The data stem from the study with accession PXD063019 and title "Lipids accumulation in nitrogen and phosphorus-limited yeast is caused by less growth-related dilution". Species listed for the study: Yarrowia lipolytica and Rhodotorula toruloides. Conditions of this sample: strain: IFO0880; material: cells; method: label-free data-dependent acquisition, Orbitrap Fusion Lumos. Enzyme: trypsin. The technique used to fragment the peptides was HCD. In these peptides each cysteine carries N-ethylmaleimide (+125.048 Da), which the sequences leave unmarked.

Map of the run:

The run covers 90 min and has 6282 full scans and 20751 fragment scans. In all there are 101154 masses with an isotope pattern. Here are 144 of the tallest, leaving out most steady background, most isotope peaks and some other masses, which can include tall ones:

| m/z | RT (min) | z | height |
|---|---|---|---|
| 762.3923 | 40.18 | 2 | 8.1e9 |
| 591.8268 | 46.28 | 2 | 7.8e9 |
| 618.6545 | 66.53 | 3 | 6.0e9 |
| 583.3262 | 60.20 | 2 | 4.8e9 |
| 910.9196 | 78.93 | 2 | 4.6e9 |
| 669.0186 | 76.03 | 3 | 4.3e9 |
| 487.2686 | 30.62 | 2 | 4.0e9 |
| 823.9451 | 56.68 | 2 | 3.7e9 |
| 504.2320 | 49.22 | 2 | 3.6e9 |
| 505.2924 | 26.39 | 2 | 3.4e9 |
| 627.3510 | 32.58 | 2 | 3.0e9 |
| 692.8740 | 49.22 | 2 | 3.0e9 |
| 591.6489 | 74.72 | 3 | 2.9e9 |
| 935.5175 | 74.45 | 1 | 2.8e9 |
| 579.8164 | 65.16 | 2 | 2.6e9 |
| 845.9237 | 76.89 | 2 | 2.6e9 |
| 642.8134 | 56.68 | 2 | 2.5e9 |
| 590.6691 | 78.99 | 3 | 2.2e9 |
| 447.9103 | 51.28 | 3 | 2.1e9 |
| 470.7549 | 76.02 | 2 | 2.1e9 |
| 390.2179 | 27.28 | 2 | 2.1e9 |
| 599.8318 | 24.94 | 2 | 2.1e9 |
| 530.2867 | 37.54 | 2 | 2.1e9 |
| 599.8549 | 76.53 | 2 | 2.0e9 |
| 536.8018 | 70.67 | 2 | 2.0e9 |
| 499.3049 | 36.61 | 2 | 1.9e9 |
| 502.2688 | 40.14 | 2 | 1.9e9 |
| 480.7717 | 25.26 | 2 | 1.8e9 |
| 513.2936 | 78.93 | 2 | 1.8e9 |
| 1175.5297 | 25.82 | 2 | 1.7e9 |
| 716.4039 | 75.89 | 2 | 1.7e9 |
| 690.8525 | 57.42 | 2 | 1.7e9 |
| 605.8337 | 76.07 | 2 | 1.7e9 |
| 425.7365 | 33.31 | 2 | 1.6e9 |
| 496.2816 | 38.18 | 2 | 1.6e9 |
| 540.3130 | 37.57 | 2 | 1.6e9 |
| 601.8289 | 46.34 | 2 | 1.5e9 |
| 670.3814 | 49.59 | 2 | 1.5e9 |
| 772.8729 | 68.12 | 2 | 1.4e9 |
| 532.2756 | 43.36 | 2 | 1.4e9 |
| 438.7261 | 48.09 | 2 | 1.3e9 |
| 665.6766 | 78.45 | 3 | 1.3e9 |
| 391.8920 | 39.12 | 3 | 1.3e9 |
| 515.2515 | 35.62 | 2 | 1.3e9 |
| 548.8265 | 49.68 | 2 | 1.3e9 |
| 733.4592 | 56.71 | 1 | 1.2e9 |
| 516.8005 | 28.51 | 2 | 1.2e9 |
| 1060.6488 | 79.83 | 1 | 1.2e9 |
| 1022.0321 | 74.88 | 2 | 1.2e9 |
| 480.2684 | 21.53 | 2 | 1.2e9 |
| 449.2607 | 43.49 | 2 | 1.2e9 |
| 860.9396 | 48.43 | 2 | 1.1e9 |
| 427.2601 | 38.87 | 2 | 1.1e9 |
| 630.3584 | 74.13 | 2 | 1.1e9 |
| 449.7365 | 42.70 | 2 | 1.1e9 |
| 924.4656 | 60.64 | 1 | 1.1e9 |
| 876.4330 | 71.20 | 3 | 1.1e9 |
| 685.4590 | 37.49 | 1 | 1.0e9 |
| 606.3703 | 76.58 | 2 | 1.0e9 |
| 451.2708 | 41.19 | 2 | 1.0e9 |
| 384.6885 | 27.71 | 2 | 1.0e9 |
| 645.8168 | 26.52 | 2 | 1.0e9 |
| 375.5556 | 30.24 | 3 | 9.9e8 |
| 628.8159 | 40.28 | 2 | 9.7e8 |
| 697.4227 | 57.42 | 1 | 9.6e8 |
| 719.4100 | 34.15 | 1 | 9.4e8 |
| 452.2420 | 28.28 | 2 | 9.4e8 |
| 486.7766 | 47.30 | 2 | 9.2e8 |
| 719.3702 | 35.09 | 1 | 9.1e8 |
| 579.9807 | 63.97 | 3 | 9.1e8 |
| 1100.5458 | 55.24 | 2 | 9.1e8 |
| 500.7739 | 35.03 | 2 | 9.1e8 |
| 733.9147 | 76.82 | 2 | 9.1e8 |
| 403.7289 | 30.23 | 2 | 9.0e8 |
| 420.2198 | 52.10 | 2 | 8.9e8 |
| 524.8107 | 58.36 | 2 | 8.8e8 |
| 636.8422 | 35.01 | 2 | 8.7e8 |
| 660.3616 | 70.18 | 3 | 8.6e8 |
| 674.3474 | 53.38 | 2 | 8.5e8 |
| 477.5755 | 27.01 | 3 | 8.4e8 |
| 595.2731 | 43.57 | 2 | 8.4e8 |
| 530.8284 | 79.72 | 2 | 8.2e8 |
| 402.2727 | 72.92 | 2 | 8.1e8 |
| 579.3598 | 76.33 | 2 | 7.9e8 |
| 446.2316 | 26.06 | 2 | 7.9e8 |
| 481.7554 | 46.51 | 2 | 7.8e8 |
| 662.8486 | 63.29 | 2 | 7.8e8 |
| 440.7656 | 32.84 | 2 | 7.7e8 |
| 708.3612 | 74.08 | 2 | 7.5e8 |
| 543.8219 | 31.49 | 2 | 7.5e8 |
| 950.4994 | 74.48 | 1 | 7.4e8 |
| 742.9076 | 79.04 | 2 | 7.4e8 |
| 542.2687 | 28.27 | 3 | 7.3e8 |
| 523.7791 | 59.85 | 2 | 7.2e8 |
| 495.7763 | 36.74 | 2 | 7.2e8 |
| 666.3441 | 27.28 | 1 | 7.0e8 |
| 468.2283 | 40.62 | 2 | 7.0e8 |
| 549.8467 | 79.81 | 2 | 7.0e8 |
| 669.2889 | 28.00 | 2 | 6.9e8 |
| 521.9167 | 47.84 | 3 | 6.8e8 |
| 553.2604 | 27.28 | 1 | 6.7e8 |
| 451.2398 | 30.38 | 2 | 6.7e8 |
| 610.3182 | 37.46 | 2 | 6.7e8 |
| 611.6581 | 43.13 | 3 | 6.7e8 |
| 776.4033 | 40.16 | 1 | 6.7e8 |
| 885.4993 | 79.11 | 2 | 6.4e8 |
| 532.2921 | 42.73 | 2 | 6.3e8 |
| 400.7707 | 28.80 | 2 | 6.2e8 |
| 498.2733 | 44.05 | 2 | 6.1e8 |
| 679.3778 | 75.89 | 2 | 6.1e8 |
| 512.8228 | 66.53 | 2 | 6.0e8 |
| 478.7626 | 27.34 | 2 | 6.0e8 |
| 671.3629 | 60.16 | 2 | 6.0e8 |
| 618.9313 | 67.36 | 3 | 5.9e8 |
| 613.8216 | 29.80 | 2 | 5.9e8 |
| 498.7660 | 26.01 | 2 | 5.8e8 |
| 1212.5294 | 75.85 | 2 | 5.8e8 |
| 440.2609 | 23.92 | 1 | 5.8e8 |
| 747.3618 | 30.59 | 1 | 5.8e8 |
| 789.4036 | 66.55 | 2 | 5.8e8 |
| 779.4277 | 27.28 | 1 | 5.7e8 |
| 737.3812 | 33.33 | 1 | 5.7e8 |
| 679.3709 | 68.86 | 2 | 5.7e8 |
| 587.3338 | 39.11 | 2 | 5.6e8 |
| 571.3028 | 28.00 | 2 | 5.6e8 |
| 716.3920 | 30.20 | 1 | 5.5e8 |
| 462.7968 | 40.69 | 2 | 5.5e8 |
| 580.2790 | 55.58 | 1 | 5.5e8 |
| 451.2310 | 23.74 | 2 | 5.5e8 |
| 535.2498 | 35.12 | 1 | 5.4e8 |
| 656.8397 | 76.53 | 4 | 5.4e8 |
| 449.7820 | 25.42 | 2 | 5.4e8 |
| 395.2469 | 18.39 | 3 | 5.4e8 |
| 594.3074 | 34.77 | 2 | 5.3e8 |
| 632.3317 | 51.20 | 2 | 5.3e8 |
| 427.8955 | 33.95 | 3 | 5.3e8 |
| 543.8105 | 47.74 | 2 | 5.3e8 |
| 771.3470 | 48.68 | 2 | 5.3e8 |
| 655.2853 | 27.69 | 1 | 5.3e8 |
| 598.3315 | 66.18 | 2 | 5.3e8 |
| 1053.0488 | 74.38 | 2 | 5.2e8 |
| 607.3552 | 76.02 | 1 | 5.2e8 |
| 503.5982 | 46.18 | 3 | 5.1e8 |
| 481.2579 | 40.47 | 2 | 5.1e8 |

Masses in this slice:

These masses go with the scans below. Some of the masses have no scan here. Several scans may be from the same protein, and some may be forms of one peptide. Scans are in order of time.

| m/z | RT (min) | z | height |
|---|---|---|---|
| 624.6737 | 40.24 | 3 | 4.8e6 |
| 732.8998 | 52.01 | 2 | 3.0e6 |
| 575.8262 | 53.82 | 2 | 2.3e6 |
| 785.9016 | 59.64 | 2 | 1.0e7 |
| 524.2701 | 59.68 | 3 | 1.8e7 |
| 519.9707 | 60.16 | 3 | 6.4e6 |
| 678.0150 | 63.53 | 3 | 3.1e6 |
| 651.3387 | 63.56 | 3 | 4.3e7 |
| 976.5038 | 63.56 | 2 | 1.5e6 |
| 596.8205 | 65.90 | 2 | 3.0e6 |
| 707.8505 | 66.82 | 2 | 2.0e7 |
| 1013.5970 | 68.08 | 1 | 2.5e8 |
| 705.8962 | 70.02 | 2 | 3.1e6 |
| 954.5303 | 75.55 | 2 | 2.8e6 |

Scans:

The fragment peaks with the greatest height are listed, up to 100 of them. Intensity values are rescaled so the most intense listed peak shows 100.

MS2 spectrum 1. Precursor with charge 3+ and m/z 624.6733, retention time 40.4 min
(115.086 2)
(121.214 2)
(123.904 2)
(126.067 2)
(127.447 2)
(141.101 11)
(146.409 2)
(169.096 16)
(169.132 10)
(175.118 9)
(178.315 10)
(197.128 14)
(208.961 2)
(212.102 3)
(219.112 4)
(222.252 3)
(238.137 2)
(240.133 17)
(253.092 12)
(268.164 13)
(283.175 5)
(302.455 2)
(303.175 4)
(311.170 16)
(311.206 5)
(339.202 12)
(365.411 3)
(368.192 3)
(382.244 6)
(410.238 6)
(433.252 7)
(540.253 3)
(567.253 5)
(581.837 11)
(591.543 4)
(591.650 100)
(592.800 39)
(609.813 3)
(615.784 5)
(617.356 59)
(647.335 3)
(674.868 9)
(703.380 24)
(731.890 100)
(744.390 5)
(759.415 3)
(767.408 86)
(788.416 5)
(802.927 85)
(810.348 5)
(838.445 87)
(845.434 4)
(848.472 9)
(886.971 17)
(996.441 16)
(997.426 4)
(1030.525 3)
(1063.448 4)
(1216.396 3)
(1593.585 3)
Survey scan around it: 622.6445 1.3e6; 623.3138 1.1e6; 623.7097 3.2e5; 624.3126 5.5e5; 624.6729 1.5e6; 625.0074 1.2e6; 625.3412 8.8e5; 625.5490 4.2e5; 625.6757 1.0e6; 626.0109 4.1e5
Shortlist: {"VPAAAGGDAPSLPPRPTAAR": "confident, 99%"}
Source protein: a variant or close relative of Myotubularin phosphatase domain-containing protein (Rt10032_c09g3899, A0A511KHN1)
Annotation: 175.118: y(1) | 433.252: y(8) 2+ | 581.837: y(11) 2+ | 617.356: y(12) 2+ | 674.868: y(13) 2+ | 703.380: y(14) 2+ | 731.890: y(15) 2+ | 767.408: y(16) 2+ | 802.927: y(17) 2+ | 838.445: y(18) 2+ | 886.971: y(19) 2+ | 591.650: y(19) 3+ | 197.128: b(2) | 268.164: b(3) | 339.202: b(4) | 410.238: b(5) | 848.472: y(8)-NH3 | 169.132: a(2) | 311.206: a(4) | 382.244: a(5) | 141.101: PA-CO internal | 169.096: PA internal | 240.133: PAA internal | 311.170: PAAA internal | 368.192: PAAAG internal

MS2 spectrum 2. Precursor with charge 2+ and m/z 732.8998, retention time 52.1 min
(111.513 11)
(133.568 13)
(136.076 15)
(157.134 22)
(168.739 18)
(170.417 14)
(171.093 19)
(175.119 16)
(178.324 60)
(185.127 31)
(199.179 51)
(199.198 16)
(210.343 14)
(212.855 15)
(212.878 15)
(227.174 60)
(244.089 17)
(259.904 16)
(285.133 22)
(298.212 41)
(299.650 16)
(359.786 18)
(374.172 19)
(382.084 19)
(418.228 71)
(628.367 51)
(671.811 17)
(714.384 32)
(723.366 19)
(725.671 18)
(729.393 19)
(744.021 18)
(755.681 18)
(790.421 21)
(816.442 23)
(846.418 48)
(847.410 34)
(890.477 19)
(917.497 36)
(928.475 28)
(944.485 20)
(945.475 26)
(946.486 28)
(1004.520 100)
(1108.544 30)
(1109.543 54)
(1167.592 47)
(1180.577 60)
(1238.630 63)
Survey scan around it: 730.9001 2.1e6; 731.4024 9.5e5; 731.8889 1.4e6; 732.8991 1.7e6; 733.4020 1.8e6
Shortlist: {"LLAYSTSTPIPSSK": "confident, 99%"}
Source protein: BCAS3 WD40 domain-containing protein (AAT19DRAFT_11498, A0A2S9ZWX9)
Annotation: 418.228: y(4) | 628.367: y(6) | 816.442: y(8) | 917.497: y(9) | 1004.520: y(10) | 1167.592: y(11) | 1238.630: y(12) | 227.174: b(2) | 298.212: b(3) | 199.179: a(2) | 136.076: Y immonium

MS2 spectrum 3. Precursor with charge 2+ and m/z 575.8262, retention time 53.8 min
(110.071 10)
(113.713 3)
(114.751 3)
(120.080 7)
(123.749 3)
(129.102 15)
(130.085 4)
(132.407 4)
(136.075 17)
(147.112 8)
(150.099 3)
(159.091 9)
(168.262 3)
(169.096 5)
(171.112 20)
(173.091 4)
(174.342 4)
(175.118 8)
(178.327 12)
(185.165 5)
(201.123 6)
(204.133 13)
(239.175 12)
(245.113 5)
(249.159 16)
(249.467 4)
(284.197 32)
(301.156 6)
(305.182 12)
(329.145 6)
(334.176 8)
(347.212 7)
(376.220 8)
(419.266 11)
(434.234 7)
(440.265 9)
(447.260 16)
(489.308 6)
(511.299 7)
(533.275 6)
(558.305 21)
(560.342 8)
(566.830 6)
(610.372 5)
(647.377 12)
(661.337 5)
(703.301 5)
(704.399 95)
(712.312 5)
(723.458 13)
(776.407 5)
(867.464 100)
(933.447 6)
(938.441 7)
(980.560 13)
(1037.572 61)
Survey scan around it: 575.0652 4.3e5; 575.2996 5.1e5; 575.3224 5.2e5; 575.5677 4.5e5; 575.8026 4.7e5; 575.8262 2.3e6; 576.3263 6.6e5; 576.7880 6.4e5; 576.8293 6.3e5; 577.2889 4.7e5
Shortlist: {"IGLYGSLAATGK": "confident, 99%"}
Source protein: BY PROTMAP: gi|472584824|gb|EMS22399.1| L-serine dehydratase [Rhodosporidium toruloides NP11] gi|647401041|emb|CDR46977.1| RHTO0S13e04324g1_1 [Rhodosporidium toruloides] (FGENESH: predicted gene_18.71, A0A0K3CPK4)
Annotation: 147.112: y(1) | 204.133: y(2) | 305.182: y(3) | 376.220: y(4) | 560.342: y(6) | 647.377: y(7) | 867.464: y(9) | 434.234: y(9) 2+ | 980.560: y(10) | 1037.572: y(11) | 171.112: b(2) | 284.197: b(3) | 447.260: b(4) | 704.399: b(7) | 129.102: y(1)-H2O | 130.085: y(1)-NH3 | 419.266: a(4) | 566.830: p-H2O 2+ | 173.091: AT internal | 201.123: SL internal | 334.176: GLY internal | 136.075: Y immonium

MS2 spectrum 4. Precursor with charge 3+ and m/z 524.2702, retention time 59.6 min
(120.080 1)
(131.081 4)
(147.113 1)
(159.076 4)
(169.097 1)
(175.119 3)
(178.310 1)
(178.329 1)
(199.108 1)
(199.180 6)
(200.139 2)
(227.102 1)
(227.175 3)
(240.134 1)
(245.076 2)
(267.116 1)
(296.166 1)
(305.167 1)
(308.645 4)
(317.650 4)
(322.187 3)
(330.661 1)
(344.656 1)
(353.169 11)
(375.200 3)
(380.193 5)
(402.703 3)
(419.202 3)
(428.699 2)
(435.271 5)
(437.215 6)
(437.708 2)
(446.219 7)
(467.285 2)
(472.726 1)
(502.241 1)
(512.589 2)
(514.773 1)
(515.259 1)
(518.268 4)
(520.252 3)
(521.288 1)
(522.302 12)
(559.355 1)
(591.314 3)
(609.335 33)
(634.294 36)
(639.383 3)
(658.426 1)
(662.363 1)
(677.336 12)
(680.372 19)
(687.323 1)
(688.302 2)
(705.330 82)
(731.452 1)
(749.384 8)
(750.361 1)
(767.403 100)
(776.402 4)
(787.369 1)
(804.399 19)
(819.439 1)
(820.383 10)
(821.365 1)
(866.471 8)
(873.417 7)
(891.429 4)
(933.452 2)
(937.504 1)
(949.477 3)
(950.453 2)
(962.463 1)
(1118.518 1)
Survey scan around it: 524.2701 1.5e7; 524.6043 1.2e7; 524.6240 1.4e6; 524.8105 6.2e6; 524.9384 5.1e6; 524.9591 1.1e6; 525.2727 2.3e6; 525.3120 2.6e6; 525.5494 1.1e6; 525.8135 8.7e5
Shortlist: {"RFDTNAVSASSLFR": "confident, 99%"}
Source protein: BY PROTMAP: gi|342320734|gb|EGU12673.1| Proteophosphoglycan ppg4 [Rhodotorula glutinis ATCC 204091] (FGENESH: predicted gene_1.530, A0A0K3C4U4)
Annotation: 175.119: y(1) | 322.187: y(2) | 435.271: y(3) | 522.302: y(4) | 609.335: y(5) | 305.167: y(5) 2+ | 680.372: y(6) | 767.403: y(7) | 866.471: y(8) | 937.504: y(9) | 419.202: b(3) | 520.252: b(4) | 634.294: b(5) | 317.650: b(5) 2+ | 705.330: b(6) | 353.169: b(6) 2+ | 804.399: b(7) | 402.703: b(7) 2+ | 891.429: b(8) | 446.219: b(8) 2+ | 962.463: b(9) | 296.166: y(5)-H2O 2+ | 662.363: y(6)-H2O | 375.200: y(7)-H2O 2+ | 502.241: b(4)-H2O | 308.645: b(5)-H2O 2+ | 687.323: b(6)-H2O | 688.302: b(6)-NH3 | 344.656: b(6)-NH3 2+ | 787.369: b(7)-NH3 | 873.417: b(8)-H2O | 437.215: b(8)-H2O 2+ | 437.708: b(8)-NH3 2+ | 1118.518: b(11)-H2O | 677.336: a(6) | 776.402: a(7) | 518.268: p-H2O 3+ | 131.081: SA-CO internal | 159.076: SA internal | 120.080: F immonium

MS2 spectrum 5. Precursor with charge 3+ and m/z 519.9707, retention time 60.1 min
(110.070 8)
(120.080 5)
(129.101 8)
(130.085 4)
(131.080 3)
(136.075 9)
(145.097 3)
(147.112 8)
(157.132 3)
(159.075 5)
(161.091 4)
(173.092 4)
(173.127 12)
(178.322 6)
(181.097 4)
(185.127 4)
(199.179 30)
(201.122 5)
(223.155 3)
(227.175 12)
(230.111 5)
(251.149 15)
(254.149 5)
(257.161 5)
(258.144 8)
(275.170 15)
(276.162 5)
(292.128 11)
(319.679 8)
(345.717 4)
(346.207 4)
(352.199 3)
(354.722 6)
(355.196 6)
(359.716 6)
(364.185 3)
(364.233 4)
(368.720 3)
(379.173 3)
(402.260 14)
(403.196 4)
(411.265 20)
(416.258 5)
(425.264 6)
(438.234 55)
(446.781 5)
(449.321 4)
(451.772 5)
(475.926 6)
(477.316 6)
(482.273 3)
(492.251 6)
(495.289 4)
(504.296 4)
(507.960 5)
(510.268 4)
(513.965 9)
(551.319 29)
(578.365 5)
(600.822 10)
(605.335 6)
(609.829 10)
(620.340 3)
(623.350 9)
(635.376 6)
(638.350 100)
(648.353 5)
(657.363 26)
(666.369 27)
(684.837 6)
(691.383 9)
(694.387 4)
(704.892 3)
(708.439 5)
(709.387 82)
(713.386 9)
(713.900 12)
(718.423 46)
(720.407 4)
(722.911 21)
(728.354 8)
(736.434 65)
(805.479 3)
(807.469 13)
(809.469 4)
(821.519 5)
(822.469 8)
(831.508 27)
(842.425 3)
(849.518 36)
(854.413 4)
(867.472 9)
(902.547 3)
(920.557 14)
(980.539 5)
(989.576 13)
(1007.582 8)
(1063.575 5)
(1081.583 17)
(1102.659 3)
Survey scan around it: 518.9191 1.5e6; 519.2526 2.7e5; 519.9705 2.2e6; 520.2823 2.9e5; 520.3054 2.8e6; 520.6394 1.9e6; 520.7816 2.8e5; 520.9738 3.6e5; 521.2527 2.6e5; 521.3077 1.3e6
Shortlist: {"LLLHTGTLASIYQK": "confident, 99%"}
Source protein: Myotubularin phosphatase domain-containing protein (Rt10032_c09g3899, A0A511KHN1)
Annotation: 147.112: y(1) | 275.170: y(2) | 438.234: y(3) | 551.319: y(4) | 276.162: y(4) 2+ | 638.350: y(5) | 319.679: y(5) 2+ | 709.387: y(6) | 355.196: y(6) 2+ | 822.469: y(7) | 980.539: y(9) | 1081.583: y(10) | 609.829: y(11) 2+ | 666.369: y(12) 2+ | 722.911: y(13) 2+ | 482.273: y(13) 3+ | 227.175: b(2) | 477.316: b(4) | 578.365: b(5) | 736.434: b(7) | 368.720: b(7) 2+ | 849.518: b(8) | 425.264: b(8) 2+ | 920.557: b(9) | 1007.582: b(10) | 504.296: b(10) 2+ | 129.101: y(1)-H2O | 130.085: y(1)-NH3 | 257.161: y(2)-H2O | 258.144: y(2)-NH3 | 620.340: y(5)-H2O | 691.383: y(6)-H2O | 1063.575: y(10)-H2O | 600.822: y(11)-H2O 2+ | 657.363: y(12)-H2O 2+ | 713.900: y(13)-H2O 2+ | 718.423: b(7)-H2O | 359.716: b(7)-H2O 2+ | 831.508: b(8)-H2O | 416.258: b(8)-H2O 2+ | 902.547: b(9)-H2O | 451.772: b(9)-H2O 2+ | 989.576: b(10)-H2O | 495.289: b(10)-H2O 2+ | 1102.659: b(11)-H2O | 199.179: a(2) | 449.321: a(4) | 708.439: a(7) | 821.519: a(8) | 513.965: p-H2O 3+ | 131.080: TG-CO internal | 157.132: LA-CO internal | 159.075: TG internal | 173.127: SI-CO internal | 185.127: LA internal | 201.122: SI internal | 223.155: LH-CO internal | 251.149: LH internal | 292.128: YQ internal | 352.199: LHT internal | 364.185: SIY internal | 364.233: LLH internal | 110.070: H immonium | 136.075: Y immonium

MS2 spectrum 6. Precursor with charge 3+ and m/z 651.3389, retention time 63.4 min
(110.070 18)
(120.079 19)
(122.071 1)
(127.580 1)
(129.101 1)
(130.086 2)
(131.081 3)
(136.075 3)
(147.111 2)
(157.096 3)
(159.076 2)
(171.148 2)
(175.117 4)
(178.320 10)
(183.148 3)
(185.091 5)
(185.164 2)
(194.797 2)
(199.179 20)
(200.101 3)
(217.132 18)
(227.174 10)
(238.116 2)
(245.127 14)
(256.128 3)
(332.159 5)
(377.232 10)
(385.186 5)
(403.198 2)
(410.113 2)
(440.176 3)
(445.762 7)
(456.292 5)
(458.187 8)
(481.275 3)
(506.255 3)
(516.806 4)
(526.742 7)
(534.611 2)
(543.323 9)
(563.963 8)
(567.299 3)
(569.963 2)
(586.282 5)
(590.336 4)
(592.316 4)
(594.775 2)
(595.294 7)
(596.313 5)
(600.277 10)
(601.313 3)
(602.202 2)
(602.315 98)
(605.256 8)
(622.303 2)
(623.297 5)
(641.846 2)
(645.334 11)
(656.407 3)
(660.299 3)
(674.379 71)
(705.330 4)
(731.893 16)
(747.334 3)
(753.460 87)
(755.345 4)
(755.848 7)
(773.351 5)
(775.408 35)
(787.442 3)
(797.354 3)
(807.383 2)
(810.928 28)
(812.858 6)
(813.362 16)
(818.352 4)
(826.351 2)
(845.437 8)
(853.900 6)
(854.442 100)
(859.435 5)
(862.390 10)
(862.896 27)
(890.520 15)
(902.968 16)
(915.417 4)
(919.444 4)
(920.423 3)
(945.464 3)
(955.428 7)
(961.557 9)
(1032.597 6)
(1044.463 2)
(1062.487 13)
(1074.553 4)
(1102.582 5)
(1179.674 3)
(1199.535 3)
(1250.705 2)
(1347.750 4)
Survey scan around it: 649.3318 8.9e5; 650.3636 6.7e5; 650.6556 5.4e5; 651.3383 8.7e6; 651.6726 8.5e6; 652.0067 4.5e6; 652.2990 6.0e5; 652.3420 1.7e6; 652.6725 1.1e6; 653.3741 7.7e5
Shortlist: {"FPSASDPAFAAHPISPLAR": "confident, 99%"}
Source protein: pyridoxal kinase (FGENESH: predicted gene_6.61, A0A0K3CED8)
Annotation: 175.117: y(1) | 456.292: y(4) | 543.323: y(5) | 656.407: y(6) | 753.460: y(7) | 377.232: y(7) 2+ | 890.520: y(8) | 445.762: y(8) 2+ | 961.557: y(9) | 481.275: y(9) 2+ | 1032.597: y(10) | 516.806: y(10) 2+ | 1179.674: y(11) | 590.336: y(11) 2+ | 1250.705: y(12) | 1347.750: y(13) | 674.379: y(13) 2+ | 731.893: y(14) 2+ | 775.408: y(15) 2+ | 810.928: y(16) 2+ | 854.442: y(17) 2+ | 569.963: y(17) 3+ | 902.968: y(18) 2+ | 602.315: y(18) 3+ | 245.127: b(2) | 332.159: b(3) | 403.198: b(4) | 605.256: b(6) | 773.351: b(8) | 920.423: b(9) | 1062.487: b(11) | 1199.535: b(12) | 600.277: b(12) 2+ | 845.437: y(17)-H2O 2+ | 385.186: b(4)-H2O | 755.345: b(8)-H2O | 1044.463: b(11)-H2O | 217.132: a(2) | 645.334: p-H2O 3+ | 131.081: SA-CO internal | 157.096: PS-CO internal | 159.076: SA internal | 185.091: PS internal | 238.116: PSA-H2O internal | 256.128: PSA internal | 458.187: PSASD internal | 595.294: PAFAAH internal | 110.070: H immonium | 120.079: F immonium

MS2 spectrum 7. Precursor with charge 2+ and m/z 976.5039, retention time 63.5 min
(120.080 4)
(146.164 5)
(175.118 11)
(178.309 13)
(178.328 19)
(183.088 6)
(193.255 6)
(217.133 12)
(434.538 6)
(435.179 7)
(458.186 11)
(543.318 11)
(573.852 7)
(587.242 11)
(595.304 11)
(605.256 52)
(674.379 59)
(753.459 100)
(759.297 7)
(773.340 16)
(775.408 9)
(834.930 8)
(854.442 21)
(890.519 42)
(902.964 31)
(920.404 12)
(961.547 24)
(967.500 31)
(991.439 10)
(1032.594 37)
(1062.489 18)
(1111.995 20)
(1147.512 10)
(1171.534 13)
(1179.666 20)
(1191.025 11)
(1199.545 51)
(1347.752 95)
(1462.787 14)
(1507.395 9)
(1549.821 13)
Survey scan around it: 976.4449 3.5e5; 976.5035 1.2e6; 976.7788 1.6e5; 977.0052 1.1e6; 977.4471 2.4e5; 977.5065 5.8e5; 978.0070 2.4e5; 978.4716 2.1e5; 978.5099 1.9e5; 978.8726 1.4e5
Same neutral mass as scan 6, at another charge and at about the same time. Shared peaks include scan 6's y(9), y(10), y(11), y(13), y(13) 2+, y(15) 2+, y(17) 2+ and y(18) 2+.
Shortlist: {"FPSASDPAFAAHPISPLAR": "confident, 99%"}
Source protein: pyridoxal kinase (FGENESH: predicted gene_6.61, A0A0K3CED8)
Annotation: 175.118: y(1) | 543.318: y(5) | 753.459: y(7) | 890.519: y(8) | 961.547: y(9) | 1032.594: y(10) | 1179.666: y(11) | 1347.752: y(13) | 674.379: y(13) 2+ | 1462.787: y(14) | 1549.821: y(15) | 775.408: y(15) 2+ | 854.442: y(17) 2+ | 902.964: y(18) 2+ | 605.256: b(6) | 773.340: b(8) | 920.404: b(9) | 991.439: b(10) | 1062.489: b(11) | 1199.545: b(12) | 587.242: b(6)-H2O | 217.133: a(2) | 967.500: p-H2O 2+ | 458.186: PSASD internal | 120.080: F immonium

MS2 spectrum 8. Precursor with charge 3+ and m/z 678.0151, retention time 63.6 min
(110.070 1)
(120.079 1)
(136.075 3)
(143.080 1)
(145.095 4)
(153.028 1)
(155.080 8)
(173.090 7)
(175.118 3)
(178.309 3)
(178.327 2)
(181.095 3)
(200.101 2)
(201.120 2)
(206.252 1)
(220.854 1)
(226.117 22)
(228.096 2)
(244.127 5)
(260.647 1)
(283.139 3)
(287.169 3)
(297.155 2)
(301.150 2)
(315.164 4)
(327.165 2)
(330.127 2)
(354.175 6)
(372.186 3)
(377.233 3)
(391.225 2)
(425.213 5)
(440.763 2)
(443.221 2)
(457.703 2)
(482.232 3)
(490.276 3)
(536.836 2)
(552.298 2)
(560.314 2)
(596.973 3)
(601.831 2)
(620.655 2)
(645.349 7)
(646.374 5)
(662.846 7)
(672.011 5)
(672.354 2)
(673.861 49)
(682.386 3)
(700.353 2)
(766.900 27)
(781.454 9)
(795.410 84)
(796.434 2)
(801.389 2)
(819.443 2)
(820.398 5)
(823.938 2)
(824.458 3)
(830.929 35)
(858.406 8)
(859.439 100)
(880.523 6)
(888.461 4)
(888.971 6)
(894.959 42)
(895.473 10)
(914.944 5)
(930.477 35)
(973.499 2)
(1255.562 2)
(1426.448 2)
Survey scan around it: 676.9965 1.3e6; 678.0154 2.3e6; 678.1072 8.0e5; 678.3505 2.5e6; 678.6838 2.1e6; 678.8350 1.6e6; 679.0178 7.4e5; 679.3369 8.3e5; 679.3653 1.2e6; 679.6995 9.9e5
Shortlist: {"ATAAGAGWGSVATLGDRPFAR": "confident, 99%"}
Source protein: DNA replication regulator SLD2 (FGENESH: predicted gene_6.89, A0A0K3CJE9)
Annotation: 175.118: y(1) | 490.276: y(4) | 646.374: y(5) | 552.298: y(10) 2+ | 601.831: y(11) 2+ | 645.349: y(12) 2+ | 673.861: y(13) 2+ | 766.900: y(14) 2+ | 795.410: y(15) 2+ | 830.929: y(16) 2+ | 859.439: y(17) 2+ | 894.959: y(18) 2+ | 596.973: y(18) 3+ | 930.477: y(19) 2+ | 620.655: y(19) 3+ | 173.090: b(2) | 244.127: b(3) | 315.164: b(4) | 372.186: b(5) | 443.221: b(6) | 820.398: b(18) 2+ | 801.389: y(7)-NH3 | 155.080: b(2)-H2O | 226.117: b(3)-H2O | 297.155: b(4)-H2O | 354.175: b(5)-H2O | 425.213: b(6)-H2O | 482.232: b(7)-H2O | 145.095: a(2) | 287.169: a(4) | 672.011: p-H2O 3+ | 143.080: AA internal | 200.101: AAG internal | 301.150: TAAG internal | 120.079: F immonium

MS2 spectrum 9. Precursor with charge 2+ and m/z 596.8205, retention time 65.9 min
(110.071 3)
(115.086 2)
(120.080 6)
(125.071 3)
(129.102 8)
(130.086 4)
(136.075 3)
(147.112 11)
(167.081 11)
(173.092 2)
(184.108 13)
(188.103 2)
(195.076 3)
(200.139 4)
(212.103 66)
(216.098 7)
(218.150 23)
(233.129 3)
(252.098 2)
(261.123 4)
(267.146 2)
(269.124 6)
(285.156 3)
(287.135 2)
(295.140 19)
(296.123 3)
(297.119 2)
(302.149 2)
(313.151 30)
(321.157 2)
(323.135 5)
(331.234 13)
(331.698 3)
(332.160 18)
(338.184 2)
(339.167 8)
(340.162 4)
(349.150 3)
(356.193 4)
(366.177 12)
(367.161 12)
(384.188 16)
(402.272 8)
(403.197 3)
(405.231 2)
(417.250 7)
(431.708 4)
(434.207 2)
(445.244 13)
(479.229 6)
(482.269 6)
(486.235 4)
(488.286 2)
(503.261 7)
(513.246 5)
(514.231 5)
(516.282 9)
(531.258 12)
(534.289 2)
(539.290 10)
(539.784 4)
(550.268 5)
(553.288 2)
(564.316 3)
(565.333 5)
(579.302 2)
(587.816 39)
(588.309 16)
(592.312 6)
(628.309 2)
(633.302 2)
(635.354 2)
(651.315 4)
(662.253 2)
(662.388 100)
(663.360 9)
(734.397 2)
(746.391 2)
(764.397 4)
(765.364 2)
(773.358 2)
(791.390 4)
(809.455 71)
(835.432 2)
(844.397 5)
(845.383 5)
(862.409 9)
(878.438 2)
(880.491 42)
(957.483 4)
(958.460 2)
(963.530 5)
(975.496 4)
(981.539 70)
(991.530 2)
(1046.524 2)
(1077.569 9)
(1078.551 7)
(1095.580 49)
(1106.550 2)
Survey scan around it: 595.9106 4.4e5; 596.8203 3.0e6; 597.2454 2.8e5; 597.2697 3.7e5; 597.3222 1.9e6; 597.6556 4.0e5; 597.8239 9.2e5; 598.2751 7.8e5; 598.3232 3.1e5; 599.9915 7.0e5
Shortlist: not identified

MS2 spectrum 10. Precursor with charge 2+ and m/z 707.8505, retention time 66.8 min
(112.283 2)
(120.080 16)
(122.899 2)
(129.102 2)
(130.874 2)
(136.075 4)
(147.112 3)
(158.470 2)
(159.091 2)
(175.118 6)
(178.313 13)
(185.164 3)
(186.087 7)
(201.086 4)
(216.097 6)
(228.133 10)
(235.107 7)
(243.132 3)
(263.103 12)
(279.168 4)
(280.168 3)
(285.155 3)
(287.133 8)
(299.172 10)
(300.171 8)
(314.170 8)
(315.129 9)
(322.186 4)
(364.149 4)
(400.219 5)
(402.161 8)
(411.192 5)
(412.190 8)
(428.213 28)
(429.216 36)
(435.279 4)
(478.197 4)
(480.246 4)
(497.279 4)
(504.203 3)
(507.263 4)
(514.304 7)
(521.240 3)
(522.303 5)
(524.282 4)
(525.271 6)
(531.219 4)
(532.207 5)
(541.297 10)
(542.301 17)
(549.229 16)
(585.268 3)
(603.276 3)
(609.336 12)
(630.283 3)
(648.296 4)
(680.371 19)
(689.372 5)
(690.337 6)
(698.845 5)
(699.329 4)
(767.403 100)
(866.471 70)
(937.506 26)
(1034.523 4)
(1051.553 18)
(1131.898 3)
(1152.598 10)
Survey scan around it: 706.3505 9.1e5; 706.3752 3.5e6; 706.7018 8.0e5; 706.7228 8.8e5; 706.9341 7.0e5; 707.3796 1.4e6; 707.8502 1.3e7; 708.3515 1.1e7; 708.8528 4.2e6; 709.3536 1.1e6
Compared with scan 4, this peptide measures about 156.10 Da lighter. Shared peaks include scan 4's y(1), y(2), y(4), y(5), y(6), y(7), y(8) and y(9). Shifted by that mass: that scan's b(3) to 263.103 (b(2) here), b(4) to 364.149 (b(3) here), b(5) to 478.197 (b(4) here), b(6) to 549.229 (b(5) here), b(7) to 648.296 (b(6) here).
Shortlist: {"FDTNAVSASSLFR": "confident, 99%"}
Source protein: BY PROTMAP: gi|342320734|gb|EGU12673.1| Proteophosphoglycan ppg4 [Rhodotorula glutinis ATCC 204091] (FGENESH: predicted gene_1.530, A0A0K3C4U4)
Annotation: 175.118: y(1) | 322.186: y(2) | 522.303: y(4) | 609.336: y(5) | 680.371: y(6) | 767.403: y(7) | 866.471: y(8) | 937.506: y(9) | 1051.553: y(10) | 1152.598: y(11) | 263.103: b(2) | 364.149: b(3) | 478.197: b(4) | 549.229: b(5) | 648.296: b(6) | 1034.523: y(10)-NH3 | 531.219: b(5)-H2O | 532.207: b(5)-NH3 | 630.283: b(6)-H2O | 235.107: a(2) | 698.845: p-H2O 2+ | 699.329: p-NH3 2+ | 186.087: NA internal | 216.097: TN internal | 285.155: NAV internal | 287.133: TNA internal | 402.161: DTNA internal | 120.080: F immonium

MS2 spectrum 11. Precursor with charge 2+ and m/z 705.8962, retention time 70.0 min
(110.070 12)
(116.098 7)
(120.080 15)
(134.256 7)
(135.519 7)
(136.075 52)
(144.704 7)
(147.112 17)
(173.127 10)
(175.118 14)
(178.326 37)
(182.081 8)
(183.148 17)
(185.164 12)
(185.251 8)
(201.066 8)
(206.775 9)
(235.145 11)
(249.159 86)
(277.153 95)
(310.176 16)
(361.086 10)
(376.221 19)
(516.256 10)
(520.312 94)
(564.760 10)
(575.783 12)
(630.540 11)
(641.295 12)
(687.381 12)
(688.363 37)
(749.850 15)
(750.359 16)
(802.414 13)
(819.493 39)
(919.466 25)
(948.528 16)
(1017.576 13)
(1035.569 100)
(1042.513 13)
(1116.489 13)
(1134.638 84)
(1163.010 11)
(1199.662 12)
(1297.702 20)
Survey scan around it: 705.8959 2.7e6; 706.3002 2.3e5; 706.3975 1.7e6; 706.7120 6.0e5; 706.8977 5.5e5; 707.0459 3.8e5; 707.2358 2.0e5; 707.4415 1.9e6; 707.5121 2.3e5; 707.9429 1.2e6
Shortlist: {"IYVSESVIPIYK": "confident, 99%"}
Source protein: pyridoxal kinase (FGENESH: predicted gene_6.61, A0A0K3CED8)
Annotation: 147.112: y(1) | 310.176: y(2) | 520.312: y(4) | 819.493: y(7) | 948.528: y(8) | 1035.569: y(9) | 1134.638: y(10) | 1297.702: y(11) | 277.153: b(2) | 376.221: b(3) | 249.159: a(2) | 136.075: Y immonium

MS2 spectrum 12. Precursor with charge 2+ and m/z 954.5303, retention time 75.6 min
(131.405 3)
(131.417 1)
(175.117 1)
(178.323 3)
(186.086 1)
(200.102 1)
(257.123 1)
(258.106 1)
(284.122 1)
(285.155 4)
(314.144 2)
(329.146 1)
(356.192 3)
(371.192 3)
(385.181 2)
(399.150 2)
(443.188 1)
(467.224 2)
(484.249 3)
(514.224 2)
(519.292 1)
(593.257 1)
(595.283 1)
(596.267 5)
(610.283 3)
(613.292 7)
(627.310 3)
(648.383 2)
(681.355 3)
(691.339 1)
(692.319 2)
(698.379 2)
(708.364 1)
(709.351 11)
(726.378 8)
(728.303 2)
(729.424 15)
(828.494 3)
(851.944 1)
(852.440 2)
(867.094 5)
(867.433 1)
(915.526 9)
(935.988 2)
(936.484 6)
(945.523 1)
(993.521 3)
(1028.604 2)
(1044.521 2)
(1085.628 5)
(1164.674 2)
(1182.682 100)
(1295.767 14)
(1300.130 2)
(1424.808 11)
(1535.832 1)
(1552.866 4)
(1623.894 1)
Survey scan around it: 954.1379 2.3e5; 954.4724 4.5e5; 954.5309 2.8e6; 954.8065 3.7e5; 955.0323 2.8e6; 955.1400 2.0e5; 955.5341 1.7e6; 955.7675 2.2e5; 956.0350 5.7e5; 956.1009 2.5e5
Shortlist: {"VANAQELPGLSVPLSSVAR": "confident, 99%"}
Source protein: BCAS3 WD40 domain-containing protein (AAT19DRAFT_11498, A0A2S9ZWX9)
Annotation: 175.117: y(1) | 519.292: y(5) | 729.424: y(7) | 828.494: y(8) | 915.526: y(9) | 1028.604: y(10) | 1085.628: y(11) | 1182.682: y(12) | 1295.767: y(13) | 648.383: y(13) 2+ | 1424.808: y(14) | 1552.866: y(15) | 1623.894: y(16) | 285.155: b(3) | 356.192: b(4) | 484.249: b(5) | 613.292: b(6) | 726.378: b(7) | 993.521: b(10) | 1164.674: y(12)-H2O | 1535.832: y(15)-NH3 | 467.224: b(5)-NH3 | 595.283: b(6)-H2O | 596.267: b(6)-NH3 | 708.364: b(7)-H2O | 709.351: b(7)-NH3 | 698.379: a(7) | 945.523: p-H2O 2+ | 186.086: AN internal | 200.102: AQ internal | 257.123: ANA internal | 258.106: QE internal | 314.144: NAQ internal | 329.146: AQE internal | 371.192: QEL internal | 385.181: ANAQ internal | 443.188: NAQE internal

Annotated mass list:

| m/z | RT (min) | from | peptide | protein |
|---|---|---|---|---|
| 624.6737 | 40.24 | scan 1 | VPAAAGGDAPSLPPRPTAAR | a variant or close relative of Myotubularin phosphatase domain-containing protein (A0A511KHN1) |
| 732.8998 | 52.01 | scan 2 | LLAYSTSTPIPSSK | BCAS3 WD40 domain-containing protein (A0A2S9ZWX9) |
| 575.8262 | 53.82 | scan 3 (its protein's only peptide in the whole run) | IGLYGSLAATGK | BY PROTMAP: gi|472584824|gb|EMS22399.1| L-serine dehydratase [Rhodosporidium toruloides NP11] gi|647401041|emb|CDR46977.1| RHTO0S13e04324g1_1 [Rhodosporidium toruloides] (A0A0K3CPK4) (rests on one peptide) |
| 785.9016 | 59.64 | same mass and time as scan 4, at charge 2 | RFDTNAVSASSLFR | BY PROTMAP: gi|342320734|gb|EGU12673.1| Proteophosphoglycan ppg4 [Rhodotorula glutinis ATCC 204091] (A0A0K3C4U4) |
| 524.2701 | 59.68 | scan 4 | RFDTNAVSASSLFR | BY PROTMAP: gi|342320734|gb|EGU12673.1| Proteophosphoglycan ppg4 [Rhodotorula glutinis ATCC 204091] (A0A0K3C4U4) |
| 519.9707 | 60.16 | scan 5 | LLLHTGTLASIYQK | Myotubularin phosphatase domain-containing protein (A0A511KHN1) |
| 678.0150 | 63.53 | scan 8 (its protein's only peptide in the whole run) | ATAAGAGWGSVATLGDRPFAR | DNA replication regulator SLD2 (A0A0K3CJE9) (rests on one peptide) |
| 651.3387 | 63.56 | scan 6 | FPSASDPAFAAHPISPLAR | pyridoxal kinase (A0A0K3CED8) |
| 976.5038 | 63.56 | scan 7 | FPSASDPAFAAHPISPLAR | pyridoxal kinase (A0A0K3CED8) |
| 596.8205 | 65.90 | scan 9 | no label | - |
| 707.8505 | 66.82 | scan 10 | FDTNAVSASSLFR | BY PROTMAP: gi|342320734|gb|EGU12673.1| Proteophosphoglycan ppg4 [Rhodotorula glutinis ATCC 204091] (A0A0K3C4U4) |
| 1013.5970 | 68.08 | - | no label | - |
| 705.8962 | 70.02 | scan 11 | IYVSESVIPIYK | pyridoxal kinase (A0A0K3CED8) |
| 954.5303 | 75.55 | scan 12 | VANAQELPGLSVPLSSVAR | BCAS3 WD40 domain-containing protein (A0A2S9ZWX9) |

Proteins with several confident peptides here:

- Scans 1 and 5: 2 peptides of Myotubularin phosphatase domain-containing protein (Rt10032_c09g3899, A0A511KHN1) or of its close relatives.
- Scans 2 and 12: 2 peptides of BCAS3 WD40 domain-containing protein (AAT19DRAFT_11498, A0A2S9ZWX9). These scans cover residues 322-335 and 621-639 of its 1234 residues.
- Scans 4 and 10: 2 peptides of BY PROTMAP: gi|342320734|gb|EGU12673.1| Proteophosphoglycan ppg4 [Rhodotorula glutinis ATCC 204091] (FGENESH: predicted gene_1.530, A0A0K3C4U4). These scans cover residues 155-168 of its 1547 residues.
- Scans 6, 7 and 11: 2 peptides of pyridoxal kinase (FGENESH: predicted gene_6.61, A0A0K3CED8). These scans cover residues 127-138 and 263-281 of its 418 residues.